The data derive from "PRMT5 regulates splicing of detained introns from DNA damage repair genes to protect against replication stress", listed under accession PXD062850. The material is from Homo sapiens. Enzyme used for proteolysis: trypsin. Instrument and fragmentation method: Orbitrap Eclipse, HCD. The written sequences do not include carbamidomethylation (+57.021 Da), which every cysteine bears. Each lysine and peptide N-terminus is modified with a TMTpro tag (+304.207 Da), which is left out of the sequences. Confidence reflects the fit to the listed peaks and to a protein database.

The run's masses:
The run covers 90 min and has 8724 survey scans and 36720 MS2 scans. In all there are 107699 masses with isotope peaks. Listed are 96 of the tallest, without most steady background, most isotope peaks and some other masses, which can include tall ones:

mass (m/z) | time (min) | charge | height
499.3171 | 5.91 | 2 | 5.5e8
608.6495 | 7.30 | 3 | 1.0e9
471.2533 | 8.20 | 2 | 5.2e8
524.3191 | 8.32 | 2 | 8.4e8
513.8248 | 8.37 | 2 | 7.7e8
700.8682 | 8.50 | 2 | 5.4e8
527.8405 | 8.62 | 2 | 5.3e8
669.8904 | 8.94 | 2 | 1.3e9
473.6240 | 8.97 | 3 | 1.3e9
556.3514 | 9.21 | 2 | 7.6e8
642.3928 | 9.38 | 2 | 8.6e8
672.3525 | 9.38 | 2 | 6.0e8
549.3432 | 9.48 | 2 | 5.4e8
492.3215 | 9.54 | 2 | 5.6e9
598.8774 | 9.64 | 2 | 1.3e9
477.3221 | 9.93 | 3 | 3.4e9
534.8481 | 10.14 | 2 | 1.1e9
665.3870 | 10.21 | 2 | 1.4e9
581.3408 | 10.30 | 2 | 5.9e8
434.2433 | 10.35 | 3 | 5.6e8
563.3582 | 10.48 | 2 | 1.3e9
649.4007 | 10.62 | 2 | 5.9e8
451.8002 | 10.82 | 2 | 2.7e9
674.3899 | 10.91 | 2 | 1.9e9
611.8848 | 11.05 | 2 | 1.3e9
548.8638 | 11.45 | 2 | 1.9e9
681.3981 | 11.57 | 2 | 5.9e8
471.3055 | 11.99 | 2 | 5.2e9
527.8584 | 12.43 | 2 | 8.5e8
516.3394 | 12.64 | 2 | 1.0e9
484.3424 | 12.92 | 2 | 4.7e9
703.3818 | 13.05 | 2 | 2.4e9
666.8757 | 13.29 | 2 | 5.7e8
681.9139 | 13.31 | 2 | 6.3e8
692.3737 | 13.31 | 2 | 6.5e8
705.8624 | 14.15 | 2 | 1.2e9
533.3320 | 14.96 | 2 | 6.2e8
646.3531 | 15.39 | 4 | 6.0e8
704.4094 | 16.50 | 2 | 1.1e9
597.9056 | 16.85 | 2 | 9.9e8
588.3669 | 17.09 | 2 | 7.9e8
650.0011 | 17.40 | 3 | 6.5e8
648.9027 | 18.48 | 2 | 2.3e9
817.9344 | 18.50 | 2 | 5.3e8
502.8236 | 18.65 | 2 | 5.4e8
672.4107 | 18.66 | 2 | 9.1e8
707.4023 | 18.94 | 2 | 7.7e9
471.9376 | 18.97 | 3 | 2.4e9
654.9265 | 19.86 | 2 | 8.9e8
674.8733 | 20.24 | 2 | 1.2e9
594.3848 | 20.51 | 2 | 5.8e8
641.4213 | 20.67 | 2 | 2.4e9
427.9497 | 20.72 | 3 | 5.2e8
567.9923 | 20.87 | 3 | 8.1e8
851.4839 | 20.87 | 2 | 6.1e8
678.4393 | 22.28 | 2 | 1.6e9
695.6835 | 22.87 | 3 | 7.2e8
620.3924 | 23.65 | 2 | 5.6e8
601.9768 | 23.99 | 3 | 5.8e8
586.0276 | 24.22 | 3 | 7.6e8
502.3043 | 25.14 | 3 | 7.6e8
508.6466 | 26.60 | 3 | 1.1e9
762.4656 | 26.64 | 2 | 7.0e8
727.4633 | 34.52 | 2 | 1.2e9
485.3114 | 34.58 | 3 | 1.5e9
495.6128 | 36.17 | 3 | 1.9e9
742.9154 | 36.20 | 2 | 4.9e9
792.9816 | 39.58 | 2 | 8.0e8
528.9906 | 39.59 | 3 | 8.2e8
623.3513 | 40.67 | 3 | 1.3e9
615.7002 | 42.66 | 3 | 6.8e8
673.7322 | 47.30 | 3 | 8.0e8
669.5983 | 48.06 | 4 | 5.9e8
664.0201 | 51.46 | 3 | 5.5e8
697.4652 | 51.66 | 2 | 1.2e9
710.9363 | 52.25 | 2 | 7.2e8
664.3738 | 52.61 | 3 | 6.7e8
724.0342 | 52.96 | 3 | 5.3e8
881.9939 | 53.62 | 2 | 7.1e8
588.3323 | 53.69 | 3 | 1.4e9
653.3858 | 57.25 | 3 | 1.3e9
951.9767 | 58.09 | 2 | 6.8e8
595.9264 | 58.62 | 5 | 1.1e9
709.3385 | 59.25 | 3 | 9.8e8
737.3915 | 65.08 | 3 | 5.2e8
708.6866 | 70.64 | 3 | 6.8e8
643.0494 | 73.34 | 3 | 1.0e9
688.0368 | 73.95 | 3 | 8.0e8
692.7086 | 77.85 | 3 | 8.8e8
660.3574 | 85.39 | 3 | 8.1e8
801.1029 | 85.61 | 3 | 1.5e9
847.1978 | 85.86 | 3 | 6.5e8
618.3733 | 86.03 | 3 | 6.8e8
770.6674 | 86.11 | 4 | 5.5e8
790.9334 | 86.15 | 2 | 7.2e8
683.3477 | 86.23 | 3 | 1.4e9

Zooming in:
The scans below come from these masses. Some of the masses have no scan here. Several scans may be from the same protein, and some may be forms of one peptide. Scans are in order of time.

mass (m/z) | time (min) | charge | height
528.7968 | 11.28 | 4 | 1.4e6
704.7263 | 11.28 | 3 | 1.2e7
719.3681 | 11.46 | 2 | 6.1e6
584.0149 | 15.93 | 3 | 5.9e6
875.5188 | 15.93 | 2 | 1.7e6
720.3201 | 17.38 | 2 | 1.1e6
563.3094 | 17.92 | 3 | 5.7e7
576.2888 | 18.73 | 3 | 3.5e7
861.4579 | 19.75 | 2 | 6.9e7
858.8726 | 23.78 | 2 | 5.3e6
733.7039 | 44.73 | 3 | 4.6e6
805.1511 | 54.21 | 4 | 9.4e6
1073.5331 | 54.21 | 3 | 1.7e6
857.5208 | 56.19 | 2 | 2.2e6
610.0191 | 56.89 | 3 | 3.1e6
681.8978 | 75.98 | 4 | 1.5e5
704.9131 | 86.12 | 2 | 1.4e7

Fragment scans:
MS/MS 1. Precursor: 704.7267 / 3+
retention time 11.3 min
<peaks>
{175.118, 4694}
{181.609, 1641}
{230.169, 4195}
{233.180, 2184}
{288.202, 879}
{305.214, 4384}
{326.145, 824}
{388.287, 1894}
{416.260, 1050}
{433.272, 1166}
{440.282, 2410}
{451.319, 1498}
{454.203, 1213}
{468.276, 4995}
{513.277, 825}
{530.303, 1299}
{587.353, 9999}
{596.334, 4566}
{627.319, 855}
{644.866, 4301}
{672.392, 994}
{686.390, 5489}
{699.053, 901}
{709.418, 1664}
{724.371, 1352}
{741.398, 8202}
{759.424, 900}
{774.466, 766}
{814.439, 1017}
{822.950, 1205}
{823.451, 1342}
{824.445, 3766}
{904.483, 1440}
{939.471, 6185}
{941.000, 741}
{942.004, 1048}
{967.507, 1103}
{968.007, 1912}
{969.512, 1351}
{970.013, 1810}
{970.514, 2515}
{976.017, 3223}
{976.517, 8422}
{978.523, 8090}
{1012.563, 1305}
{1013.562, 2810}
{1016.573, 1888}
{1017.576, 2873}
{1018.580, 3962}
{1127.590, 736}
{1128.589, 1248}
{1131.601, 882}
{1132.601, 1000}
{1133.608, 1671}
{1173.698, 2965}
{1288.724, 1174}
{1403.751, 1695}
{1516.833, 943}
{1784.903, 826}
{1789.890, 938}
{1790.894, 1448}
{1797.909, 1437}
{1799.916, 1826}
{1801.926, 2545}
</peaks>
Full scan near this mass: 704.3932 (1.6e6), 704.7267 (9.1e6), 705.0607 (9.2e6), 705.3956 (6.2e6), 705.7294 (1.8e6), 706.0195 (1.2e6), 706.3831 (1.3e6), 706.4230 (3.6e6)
Peaks accounted for: 175.118 y1, 288.202 y2, 416.260 y3, 530.303 y4, 741.398 y6, 1173.698 y7, 587.353 y7++, 1288.724 y8, 644.866 y8++, 1403.751 y9, 1516.833 y10, 822.950 y11++, 468.276 b1, 596.334 b2, 709.418 b3, 824.445 b4, 939.471 b5, 686.390 b6++, 513.277 y4-NH3, 627.319 y5-NH3, 724.371 y6-NH3, 814.439 y11-NH3++, 440.282 a1, 699.053 prec-NH3+++, 326.145 int. PNN, 454.203 int. PNNQ, 305.214 whole tag, 823.451 y11++ 13C
Best hit: YQIDDKPNNQIR, high

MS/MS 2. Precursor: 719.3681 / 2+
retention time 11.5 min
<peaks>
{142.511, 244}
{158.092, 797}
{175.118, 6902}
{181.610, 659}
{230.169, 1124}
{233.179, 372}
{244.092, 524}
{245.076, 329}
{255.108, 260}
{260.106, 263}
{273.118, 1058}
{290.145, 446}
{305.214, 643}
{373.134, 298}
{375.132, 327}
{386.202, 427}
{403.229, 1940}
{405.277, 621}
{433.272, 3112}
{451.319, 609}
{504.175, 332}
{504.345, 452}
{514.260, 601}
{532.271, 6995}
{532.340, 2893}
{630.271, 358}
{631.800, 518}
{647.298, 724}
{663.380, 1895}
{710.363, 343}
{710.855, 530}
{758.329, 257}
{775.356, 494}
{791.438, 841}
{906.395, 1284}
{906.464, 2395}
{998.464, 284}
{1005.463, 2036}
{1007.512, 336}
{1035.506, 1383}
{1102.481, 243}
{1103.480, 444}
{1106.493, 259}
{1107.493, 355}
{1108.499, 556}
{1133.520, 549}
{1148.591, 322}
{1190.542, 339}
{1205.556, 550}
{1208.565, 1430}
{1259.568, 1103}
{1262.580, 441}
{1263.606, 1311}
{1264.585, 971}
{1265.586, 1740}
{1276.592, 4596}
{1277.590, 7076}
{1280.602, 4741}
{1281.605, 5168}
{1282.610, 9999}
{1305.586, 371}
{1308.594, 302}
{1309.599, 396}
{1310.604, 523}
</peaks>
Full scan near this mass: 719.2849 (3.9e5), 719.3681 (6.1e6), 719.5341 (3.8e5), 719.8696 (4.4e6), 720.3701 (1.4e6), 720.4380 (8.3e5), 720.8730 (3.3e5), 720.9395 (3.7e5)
Peaks accounted for: 175.118 y1, 290.145 y2, 403.229 y3, 532.271 y4, 647.298 y5, 775.356 y6, 906.395 y7, 1005.463 y8, 433.272 b1, 532.340 b2, 663.380 b3, 791.438 b4, 906.464 b5, 1035.506 b6, 1148.591 b7, 1263.606 b8, 158.092 y1-NH3, 273.118 y2-NH3, 386.202 y3-NH3, 514.260 y4-H2O, 630.271 y5-NH3, 758.329 y6-NH3, 405.277 a1, 504.345 a2, 1007.512 a6, 710.363 prec-H2O++, 710.855 prec-NH3++, 244.092 int. QD, 245.076 int. DE, 260.106 int. MQ, 373.134 int. QDE, 375.132 int. MQD, 504.175 int. MQDE, 305.214 whole tag
Best hit: QVMQDELDR, high

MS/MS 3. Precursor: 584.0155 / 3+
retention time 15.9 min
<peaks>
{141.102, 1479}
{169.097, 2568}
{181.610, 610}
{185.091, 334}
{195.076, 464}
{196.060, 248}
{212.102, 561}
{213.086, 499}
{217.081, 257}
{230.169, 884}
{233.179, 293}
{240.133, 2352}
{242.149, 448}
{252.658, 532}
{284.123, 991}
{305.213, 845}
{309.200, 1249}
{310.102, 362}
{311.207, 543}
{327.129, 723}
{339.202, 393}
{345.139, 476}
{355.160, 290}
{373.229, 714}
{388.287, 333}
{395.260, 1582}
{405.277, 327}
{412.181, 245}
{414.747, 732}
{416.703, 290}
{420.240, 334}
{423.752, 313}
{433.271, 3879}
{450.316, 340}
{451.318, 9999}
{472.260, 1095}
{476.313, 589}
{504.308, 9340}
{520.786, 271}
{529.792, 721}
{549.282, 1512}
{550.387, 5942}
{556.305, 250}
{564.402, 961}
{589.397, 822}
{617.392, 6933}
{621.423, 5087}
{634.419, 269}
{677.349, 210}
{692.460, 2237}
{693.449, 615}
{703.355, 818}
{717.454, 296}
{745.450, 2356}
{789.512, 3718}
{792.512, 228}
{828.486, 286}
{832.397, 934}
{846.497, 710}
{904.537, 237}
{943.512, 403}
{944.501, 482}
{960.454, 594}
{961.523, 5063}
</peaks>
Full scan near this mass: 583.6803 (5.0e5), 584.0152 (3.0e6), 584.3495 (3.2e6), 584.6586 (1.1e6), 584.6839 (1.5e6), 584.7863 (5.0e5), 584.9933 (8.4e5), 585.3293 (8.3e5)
Peaks accounted for: 451.318 y1, 550.387 y2, 621.423 y3, 692.460 y4, 789.512 y5, 395.260 y5++, 904.537 y6, 433.271 b1, 504.308 b2, 617.392 b3, 745.450 b4, 846.497 b5, 961.523 b6, 828.486 b5-H2O, 943.512 b6-H2O, 944.501 b6-NH3, 405.277 a1, 476.313 a2, 589.397 a3, 717.454 a4, 141.102 int. PA-CO, 169.097 int. PA, 185.091 int. DP-CO, 213.086 int. DP, 217.081 int. TD, 240.133 int. PAA, 242.149 int. LQ, 284.123 int. DPA, 327.129 int. QTD-H2O, 339.202 int. PAAV, 345.139 int. QTD, 355.160 int. DPAA, 305.213 whole tag
Best hit: QALQTDPAAVK, high
Probably mixed in: DEPGEQVELK (3+, m/z 584.66): 549.282 b2, 564.402 y2, 693.449 y3, 703.355 b4, 792.512 y4, 832.397 b5, 960.454 b6

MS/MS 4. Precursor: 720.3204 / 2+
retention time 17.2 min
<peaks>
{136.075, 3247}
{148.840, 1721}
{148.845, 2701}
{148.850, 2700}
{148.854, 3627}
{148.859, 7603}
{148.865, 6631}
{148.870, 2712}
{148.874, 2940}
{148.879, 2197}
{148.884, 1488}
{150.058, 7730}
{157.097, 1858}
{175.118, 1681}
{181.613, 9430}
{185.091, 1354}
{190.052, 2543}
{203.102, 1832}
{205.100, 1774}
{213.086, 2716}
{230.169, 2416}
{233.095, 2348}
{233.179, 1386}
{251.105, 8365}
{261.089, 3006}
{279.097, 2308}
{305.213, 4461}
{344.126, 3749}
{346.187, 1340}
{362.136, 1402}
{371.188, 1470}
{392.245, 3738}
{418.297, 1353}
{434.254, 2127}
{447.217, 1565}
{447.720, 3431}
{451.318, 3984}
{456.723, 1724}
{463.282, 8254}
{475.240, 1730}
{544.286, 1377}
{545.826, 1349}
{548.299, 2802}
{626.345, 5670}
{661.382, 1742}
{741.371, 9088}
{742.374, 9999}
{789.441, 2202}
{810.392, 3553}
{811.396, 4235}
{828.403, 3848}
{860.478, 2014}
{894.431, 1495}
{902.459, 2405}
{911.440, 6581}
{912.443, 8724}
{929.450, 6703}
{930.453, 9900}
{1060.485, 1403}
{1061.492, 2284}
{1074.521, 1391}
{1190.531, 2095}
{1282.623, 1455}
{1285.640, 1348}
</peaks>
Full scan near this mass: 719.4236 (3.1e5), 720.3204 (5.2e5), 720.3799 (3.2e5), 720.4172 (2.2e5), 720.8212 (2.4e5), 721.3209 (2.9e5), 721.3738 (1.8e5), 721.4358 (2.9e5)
Peaks accounted for: 150.058 y1, 251.105 y2, 392.245 b1, 463.282 b2, 626.345 b3, 741.371 b4, 828.403 b5, 929.450 b6, 1060.485 b7, 233.095 y2-H2O, 362.136 y3-H2O, 810.392 b5-H2O, 911.440 b6-H2O, 136.075 imm. Y, 305.213 whole tag
Best hit: SAYDSTMETM, high

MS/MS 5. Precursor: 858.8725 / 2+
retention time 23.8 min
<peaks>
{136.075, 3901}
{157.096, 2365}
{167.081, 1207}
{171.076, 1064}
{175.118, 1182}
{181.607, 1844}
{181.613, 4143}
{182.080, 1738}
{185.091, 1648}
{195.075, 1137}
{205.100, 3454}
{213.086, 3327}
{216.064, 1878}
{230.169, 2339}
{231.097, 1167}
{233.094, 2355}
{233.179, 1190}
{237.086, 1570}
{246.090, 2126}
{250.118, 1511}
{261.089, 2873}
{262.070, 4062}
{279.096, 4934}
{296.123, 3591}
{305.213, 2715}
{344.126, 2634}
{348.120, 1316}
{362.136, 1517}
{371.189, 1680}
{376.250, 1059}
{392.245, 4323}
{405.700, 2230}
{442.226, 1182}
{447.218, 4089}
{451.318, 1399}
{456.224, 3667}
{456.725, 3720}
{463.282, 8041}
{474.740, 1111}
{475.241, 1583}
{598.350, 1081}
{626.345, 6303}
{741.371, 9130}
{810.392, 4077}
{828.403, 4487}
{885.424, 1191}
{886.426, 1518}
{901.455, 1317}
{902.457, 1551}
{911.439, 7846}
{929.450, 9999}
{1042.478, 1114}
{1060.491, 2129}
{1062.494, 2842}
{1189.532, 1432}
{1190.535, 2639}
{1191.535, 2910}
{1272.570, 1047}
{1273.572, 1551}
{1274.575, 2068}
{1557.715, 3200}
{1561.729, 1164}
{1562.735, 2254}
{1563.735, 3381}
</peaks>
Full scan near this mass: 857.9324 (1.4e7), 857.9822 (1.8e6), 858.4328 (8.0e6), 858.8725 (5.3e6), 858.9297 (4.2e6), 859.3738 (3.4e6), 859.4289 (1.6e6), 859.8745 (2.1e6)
Against scan 4, this peptide measures about 277.10 Da heavier. Shared peaks include scan 4's b1, b2, b3, b4, b5, b6 and b7.
Peaks accounted for: 182.080 y1, 296.123 y2, 392.245 b1, 463.282 b2, 626.345 b3, 741.371 b4, 828.403 b5, 929.450 b6, 1060.491 b7, 1189.532 b8, 279.096 y2-NH3, 810.392 b5-H2O, 911.439 b6-H2O, 1042.478 b7-H2O, 1272.570 b9-H2O, 598.350 a3, 901.455 a6, 205.100 int. TM-CO, 213.086 int. ET-H2O, 231.097 int. ET, 233.094 int. TM, 246.090 int. MN, 261.089 int. ME, 344.126 int. TME-H2O, 362.136 int. TME, 136.075 imm. Y, 305.213 whole tag, 1273.572 b9-H2O 13C, 1274.575 b9-H2O 13C2
Best hit: SAYDSTMETMNY, high

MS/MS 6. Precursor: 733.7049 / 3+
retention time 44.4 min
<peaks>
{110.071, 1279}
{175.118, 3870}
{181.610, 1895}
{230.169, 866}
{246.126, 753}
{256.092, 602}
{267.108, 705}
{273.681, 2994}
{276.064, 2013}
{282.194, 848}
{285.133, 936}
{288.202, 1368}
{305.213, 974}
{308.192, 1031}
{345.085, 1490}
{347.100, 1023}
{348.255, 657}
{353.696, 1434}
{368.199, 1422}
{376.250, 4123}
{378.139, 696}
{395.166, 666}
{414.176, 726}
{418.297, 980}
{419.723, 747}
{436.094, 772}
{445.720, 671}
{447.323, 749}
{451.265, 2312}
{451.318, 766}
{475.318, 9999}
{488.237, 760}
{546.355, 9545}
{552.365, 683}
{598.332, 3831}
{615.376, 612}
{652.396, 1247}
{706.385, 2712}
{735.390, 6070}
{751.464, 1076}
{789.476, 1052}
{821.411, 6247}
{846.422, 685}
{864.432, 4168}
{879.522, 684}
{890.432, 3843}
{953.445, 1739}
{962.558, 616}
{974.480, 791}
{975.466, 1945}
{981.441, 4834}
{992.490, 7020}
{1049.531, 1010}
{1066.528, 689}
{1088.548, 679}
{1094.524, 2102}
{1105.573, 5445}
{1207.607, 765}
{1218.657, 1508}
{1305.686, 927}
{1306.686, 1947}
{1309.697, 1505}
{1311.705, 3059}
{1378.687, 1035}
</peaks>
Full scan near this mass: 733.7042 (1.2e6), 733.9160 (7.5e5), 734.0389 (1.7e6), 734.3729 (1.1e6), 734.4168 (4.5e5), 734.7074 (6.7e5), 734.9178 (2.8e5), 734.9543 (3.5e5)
Peaks accounted for: 175.118 y1, 288.202 y2, 451.265 y3, 598.332 y4, 735.390 y5, 368.199 y5++, 864.432 y6, 992.490 y7, 1105.573 y8, 1218.657 y9, 1378.687 y10, 376.250 b1, 475.318 b2, 546.355 b3, 706.385 b4, 821.411 b5, 981.441 b6, 1094.524 b7, 1207.607 b8, 846.422 y6-H2O, 974.480 y7-H2O, 975.466 y7-NH3, 488.237 y7-NH3++, 1088.548 y8-NH3, 348.255 a1, 447.323 a2, 953.445 a6, 1066.528 a7, 267.108 int. EH, 276.064 int. CD, 285.133 int. HF, 347.100 int. ACD, 395.166 int. QEH, 414.176 int. EHF, 436.094 int. CDC, 110.071 imm. H, 305.213 whole tag
Best hit: AVACDCLLQEHFYLR, high

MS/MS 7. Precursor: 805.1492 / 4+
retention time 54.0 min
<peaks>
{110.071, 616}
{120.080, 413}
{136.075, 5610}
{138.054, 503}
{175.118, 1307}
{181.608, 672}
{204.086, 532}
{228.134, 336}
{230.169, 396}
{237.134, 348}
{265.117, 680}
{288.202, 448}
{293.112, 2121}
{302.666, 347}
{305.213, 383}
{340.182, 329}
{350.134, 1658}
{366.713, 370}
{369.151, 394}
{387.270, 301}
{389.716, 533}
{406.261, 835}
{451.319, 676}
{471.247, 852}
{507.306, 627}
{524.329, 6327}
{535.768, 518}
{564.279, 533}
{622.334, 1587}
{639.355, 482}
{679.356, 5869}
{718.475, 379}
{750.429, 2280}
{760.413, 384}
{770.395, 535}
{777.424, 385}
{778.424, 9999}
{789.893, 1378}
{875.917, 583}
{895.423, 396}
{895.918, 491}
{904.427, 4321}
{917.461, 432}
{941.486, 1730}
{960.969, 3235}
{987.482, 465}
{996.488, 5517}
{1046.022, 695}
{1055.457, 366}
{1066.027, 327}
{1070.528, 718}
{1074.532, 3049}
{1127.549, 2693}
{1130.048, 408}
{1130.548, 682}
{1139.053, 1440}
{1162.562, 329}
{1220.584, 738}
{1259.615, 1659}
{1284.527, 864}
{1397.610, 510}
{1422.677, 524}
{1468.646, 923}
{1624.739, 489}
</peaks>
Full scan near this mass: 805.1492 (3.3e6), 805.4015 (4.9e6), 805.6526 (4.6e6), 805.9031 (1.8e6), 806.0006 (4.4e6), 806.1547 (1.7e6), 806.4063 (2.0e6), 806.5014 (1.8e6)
Peaks accounted for: 175.118 y1, 288.202 y2, 387.270 y3, 524.329 y4, 639.355 y5, 770.395 y6, 917.461 y7, 1162.562 y10, 1259.615 y11, 1422.677 y12, 789.893 y13++, 875.917 y15++, 904.427 y16++, 960.969 y17++, 996.488 y18++, 1046.022 y19++, 1074.532 y20++, 1139.053 y21++, 1220.584 y22++, 406.261 b1, 507.306 b2, 622.334 b3, 679.356 b4, 778.424 b5, 941.486 b6, 1070.528 b7, 1127.549 b8, 895.423 y16-H2O++, 895.918 y16-NH3++, 987.482 y18-H2O++, 1066.027 y20-NH3++, 1130.048 y21-H2O++, 1130.548 y21-NH3++, 760.413 b5-H2O, 750.429 a5, 228.134 int. GVA, 237.134 int. HV, 265.117 int. YE-CO, 293.112 int. YE, 350.134 int. YEG, 110.071 imm. H, 120.080 imm. F, 136.075 imm. Y, 305.213 whole tag
Best hit: TTDGVYEGVAIGGDRYPGSTFMDHVLR, high

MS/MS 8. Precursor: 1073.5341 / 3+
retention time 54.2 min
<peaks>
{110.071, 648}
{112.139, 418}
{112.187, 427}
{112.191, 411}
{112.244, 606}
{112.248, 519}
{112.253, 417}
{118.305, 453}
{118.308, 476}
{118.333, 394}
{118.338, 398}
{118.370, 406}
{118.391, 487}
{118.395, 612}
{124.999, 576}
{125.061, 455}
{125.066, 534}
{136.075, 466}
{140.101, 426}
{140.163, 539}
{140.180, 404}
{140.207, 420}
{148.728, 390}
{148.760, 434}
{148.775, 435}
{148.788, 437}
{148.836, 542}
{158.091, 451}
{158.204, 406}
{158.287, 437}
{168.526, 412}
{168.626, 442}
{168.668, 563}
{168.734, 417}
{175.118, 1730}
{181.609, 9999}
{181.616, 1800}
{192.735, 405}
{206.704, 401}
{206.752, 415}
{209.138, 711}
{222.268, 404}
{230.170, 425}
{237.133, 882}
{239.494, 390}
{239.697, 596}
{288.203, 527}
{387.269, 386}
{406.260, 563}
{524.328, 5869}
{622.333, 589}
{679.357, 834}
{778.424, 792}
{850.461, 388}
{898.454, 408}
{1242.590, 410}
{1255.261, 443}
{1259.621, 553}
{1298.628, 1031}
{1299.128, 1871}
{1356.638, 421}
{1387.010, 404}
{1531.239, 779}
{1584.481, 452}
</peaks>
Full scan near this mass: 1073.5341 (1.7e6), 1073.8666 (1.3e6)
Peaks accounted for: 175.118 y1, 288.203 y2, 387.269 y3, 524.328 y4, 1259.621 y11, 1298.628 y24++, 406.260 b1, 622.333 b3, 679.357 b4, 778.424 b5, 898.454 b15++, 158.091 y1-NH3, 1242.590 y11-NH3, 110.071 imm. H, 136.075 imm. Y, 1299.128 y24++ 13C
Best hit: TTDGVYEGVAIGGDRYPGSTFMDHVLR as its M+1 isotope, fairly high

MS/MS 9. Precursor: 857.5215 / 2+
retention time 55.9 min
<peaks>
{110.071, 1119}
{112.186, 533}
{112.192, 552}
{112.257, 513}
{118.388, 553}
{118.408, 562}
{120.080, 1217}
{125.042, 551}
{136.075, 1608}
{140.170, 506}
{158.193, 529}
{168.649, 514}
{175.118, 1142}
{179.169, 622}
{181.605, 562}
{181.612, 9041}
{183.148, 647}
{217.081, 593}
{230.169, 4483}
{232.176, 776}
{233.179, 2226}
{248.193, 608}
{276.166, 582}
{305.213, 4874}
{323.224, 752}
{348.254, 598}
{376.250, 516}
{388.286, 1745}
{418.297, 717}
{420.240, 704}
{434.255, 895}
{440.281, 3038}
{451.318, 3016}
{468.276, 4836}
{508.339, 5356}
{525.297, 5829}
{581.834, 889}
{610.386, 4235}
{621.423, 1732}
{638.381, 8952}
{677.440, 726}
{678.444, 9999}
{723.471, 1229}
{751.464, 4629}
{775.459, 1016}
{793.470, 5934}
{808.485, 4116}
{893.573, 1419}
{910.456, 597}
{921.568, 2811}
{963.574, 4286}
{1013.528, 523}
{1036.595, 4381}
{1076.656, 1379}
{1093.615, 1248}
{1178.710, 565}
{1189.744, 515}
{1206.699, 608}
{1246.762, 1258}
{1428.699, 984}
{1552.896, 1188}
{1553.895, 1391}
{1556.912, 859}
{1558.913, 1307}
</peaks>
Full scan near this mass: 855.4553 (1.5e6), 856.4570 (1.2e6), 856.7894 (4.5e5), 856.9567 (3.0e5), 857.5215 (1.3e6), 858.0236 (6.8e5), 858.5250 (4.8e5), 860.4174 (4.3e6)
Peaks accounted for: 451.318 y1, 508.339 y2, 621.423 y3, 678.444 y4, 793.470 y5, 963.574 y7, 1076.656 y8, 1189.744 y9, 1246.762 y10, 468.276 b1, 525.297 b2, 638.381 b3, 751.464 b4, 808.485 b5, 921.568 b6, 1036.595 b7, 1093.615 b8, 1206.699 b9, 440.281 a1, 610.386 a3, 723.471 a4, 893.573 a6, 1178.710 a9, 136.075 imm. Y, 305.213 whole tag
Best hit: YGLIGLN[Deamidated]GIGK, high

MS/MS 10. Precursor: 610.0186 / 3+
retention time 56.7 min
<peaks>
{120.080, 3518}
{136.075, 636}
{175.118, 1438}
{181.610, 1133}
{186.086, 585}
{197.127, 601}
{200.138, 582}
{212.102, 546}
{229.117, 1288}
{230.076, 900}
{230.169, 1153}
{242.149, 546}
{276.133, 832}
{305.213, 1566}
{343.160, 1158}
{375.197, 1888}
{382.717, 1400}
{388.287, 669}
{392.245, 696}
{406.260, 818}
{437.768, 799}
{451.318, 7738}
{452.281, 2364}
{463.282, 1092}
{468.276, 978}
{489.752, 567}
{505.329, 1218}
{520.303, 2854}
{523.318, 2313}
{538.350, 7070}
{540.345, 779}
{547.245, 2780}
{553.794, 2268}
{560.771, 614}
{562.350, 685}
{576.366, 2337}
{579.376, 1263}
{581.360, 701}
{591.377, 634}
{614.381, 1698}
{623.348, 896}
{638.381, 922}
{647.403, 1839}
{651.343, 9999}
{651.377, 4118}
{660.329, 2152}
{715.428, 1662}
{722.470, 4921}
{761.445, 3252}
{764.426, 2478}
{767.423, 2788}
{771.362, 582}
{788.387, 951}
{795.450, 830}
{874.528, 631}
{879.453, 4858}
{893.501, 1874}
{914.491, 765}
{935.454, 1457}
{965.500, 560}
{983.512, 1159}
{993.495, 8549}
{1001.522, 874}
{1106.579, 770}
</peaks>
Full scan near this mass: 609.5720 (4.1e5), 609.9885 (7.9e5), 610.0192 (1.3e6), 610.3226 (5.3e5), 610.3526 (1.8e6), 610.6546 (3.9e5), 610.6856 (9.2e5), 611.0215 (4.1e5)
Peaks accounted for: 451.318 y1, 538.350 y2, 722.470 y4, 406.260 b1, 463.282 b2, 520.303 b3, 651.343 b4, 764.426 b5, 879.453 b6, 993.495 b7, 1106.579 b8, 591.377 y3-H2O, 623.348 a4, 965.500 a7, 229.117 int. LD, 230.076 int. DN, 343.160 int. LDN, 305.213 whole tag
Best hit: TGGMLDNILASK, high

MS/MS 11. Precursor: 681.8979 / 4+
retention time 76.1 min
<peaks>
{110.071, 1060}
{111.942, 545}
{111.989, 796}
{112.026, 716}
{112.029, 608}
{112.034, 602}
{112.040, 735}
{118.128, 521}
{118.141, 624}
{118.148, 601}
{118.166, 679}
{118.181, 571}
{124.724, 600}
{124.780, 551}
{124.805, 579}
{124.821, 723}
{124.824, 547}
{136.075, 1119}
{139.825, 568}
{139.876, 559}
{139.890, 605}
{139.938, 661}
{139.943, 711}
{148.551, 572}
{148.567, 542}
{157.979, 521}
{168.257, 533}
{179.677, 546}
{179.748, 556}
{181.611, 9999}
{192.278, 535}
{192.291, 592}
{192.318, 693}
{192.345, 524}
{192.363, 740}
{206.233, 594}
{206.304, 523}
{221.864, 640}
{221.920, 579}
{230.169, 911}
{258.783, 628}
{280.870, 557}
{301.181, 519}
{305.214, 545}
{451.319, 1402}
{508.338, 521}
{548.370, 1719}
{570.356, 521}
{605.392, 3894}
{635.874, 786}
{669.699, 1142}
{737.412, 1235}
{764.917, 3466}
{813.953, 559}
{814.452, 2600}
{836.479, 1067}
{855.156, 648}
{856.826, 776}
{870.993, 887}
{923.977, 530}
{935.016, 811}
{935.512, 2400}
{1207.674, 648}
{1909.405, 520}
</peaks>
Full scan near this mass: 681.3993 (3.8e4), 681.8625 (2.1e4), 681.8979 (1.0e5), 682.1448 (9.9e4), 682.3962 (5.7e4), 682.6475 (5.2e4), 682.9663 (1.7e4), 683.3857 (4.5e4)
Peaks accounted for: 451.319 y1, 508.338 y2, 605.392 y3, 570.356 b5++, 635.874 b6++, 764.917 b8++, 814.452 b9++, 870.993 b10++, 935.512 b11++, 669.699 b12+++, 110.071 imm. H, 305.214 whole tag
Best hit: GKPTFMEEVLEHLPGK, fairly high

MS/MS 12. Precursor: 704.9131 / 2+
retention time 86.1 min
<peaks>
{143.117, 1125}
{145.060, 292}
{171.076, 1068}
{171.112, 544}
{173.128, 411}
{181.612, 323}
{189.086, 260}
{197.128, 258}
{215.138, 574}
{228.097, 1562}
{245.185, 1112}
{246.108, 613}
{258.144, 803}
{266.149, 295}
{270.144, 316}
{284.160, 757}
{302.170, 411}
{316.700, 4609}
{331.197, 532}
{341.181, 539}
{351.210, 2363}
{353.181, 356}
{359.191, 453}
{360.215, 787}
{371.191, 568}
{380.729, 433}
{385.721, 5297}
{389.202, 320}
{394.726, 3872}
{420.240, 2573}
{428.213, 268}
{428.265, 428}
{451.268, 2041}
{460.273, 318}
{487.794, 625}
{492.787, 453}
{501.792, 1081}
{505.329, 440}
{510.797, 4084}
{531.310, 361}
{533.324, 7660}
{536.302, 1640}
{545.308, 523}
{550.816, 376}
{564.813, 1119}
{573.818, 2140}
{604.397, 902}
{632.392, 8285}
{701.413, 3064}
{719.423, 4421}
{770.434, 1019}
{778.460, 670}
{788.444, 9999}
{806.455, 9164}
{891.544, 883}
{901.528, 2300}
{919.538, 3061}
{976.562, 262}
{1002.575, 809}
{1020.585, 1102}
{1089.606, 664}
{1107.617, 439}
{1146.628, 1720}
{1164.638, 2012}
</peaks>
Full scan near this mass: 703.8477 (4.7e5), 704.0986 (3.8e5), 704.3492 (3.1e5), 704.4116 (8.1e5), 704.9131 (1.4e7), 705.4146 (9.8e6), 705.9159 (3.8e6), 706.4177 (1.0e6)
Peaks accounted for: 245.185 y2, 420.240 b1, 533.324 b2, 632.392 b3, 719.423 b4, 806.455 b5, 919.538 b6, 1020.585 b7, 1107.617 b8, 1164.638 b9, 701.413 b4-H2O, 788.444 b5-H2O, 901.528 b6-H2O, 1002.575 b7-H2O, 1089.606 b8-H2O, 1146.628 b9-H2O, 505.329 a2, 604.397 a3, 778.460 a5, 891.544 a6, 143.117 int. GL-CO, 145.060 int. SG, 171.076 int. TS-H2O, 171.112 int. GL, 189.086 int. TS, 197.128 int. LT-H2O, 215.138 int. LT, 228.097 int. TSG-H2O, 246.108 int. TSG, 258.144 int. SGL, 284.160 int. SLT-H2O, 302.170 int. SLT, 359.191 int. LTSG, 389.202 int. SSLT
Best hit: DLVSSLTSGLL, high

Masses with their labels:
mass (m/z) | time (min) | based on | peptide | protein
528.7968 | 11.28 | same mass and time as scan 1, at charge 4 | YQIDDKPNNQIR | MRPS30
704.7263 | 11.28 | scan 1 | YQIDDKPNNQIR | MRPS30
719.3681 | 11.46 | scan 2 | QVMQDELDR | MYO5A
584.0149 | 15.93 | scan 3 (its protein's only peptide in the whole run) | QALQTDPAAVK | MYO9B (rests on one peptide)
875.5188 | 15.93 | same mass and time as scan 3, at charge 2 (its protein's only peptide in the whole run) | QALQTDPAAVK | MYO9B (rests on one peptide)
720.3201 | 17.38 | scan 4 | SAYDSTMETM | ACLY
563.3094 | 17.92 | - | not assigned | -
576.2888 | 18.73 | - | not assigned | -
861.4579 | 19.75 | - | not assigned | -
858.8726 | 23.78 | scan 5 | SAYDSTMETMNY | ACLY
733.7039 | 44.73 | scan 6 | AVACDCLLQEHFYLR | MRPS30
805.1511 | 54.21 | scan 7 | TTDGVYEGVAIGGDRYPGSTFMDHVLR | ACLY
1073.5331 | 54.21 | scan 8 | TTDGVYEGVAIGGDRYPGSTFMDHVLR as its M+1 isotope | ACLY
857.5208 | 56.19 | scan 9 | YGLIGLN[Deamidated]GIGK | ABCF2
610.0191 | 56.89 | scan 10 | TGGMLDNILASK | ACLY
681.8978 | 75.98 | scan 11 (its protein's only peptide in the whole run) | GKPTFMEEVLEHLPGK | CCDC112 (rests on one peptide)
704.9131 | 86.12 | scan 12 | DLVSSLTSGLL | ACLY

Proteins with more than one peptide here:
- Scans 1 and 6: 2 peptides of Large ribosomal subunit protein mL65 (MRPS30, Q9NP92). These scans cover residues 144-158 and 231-242 of its 439 residues.
- Scans 4, 5, 7, 8, 10 and 12: 5 peptides of ATP-citrate synthase (ACLY, P53396). These scans cover residues 577-588, 639-650, 677-703 and 919-929 of its 1101 residues.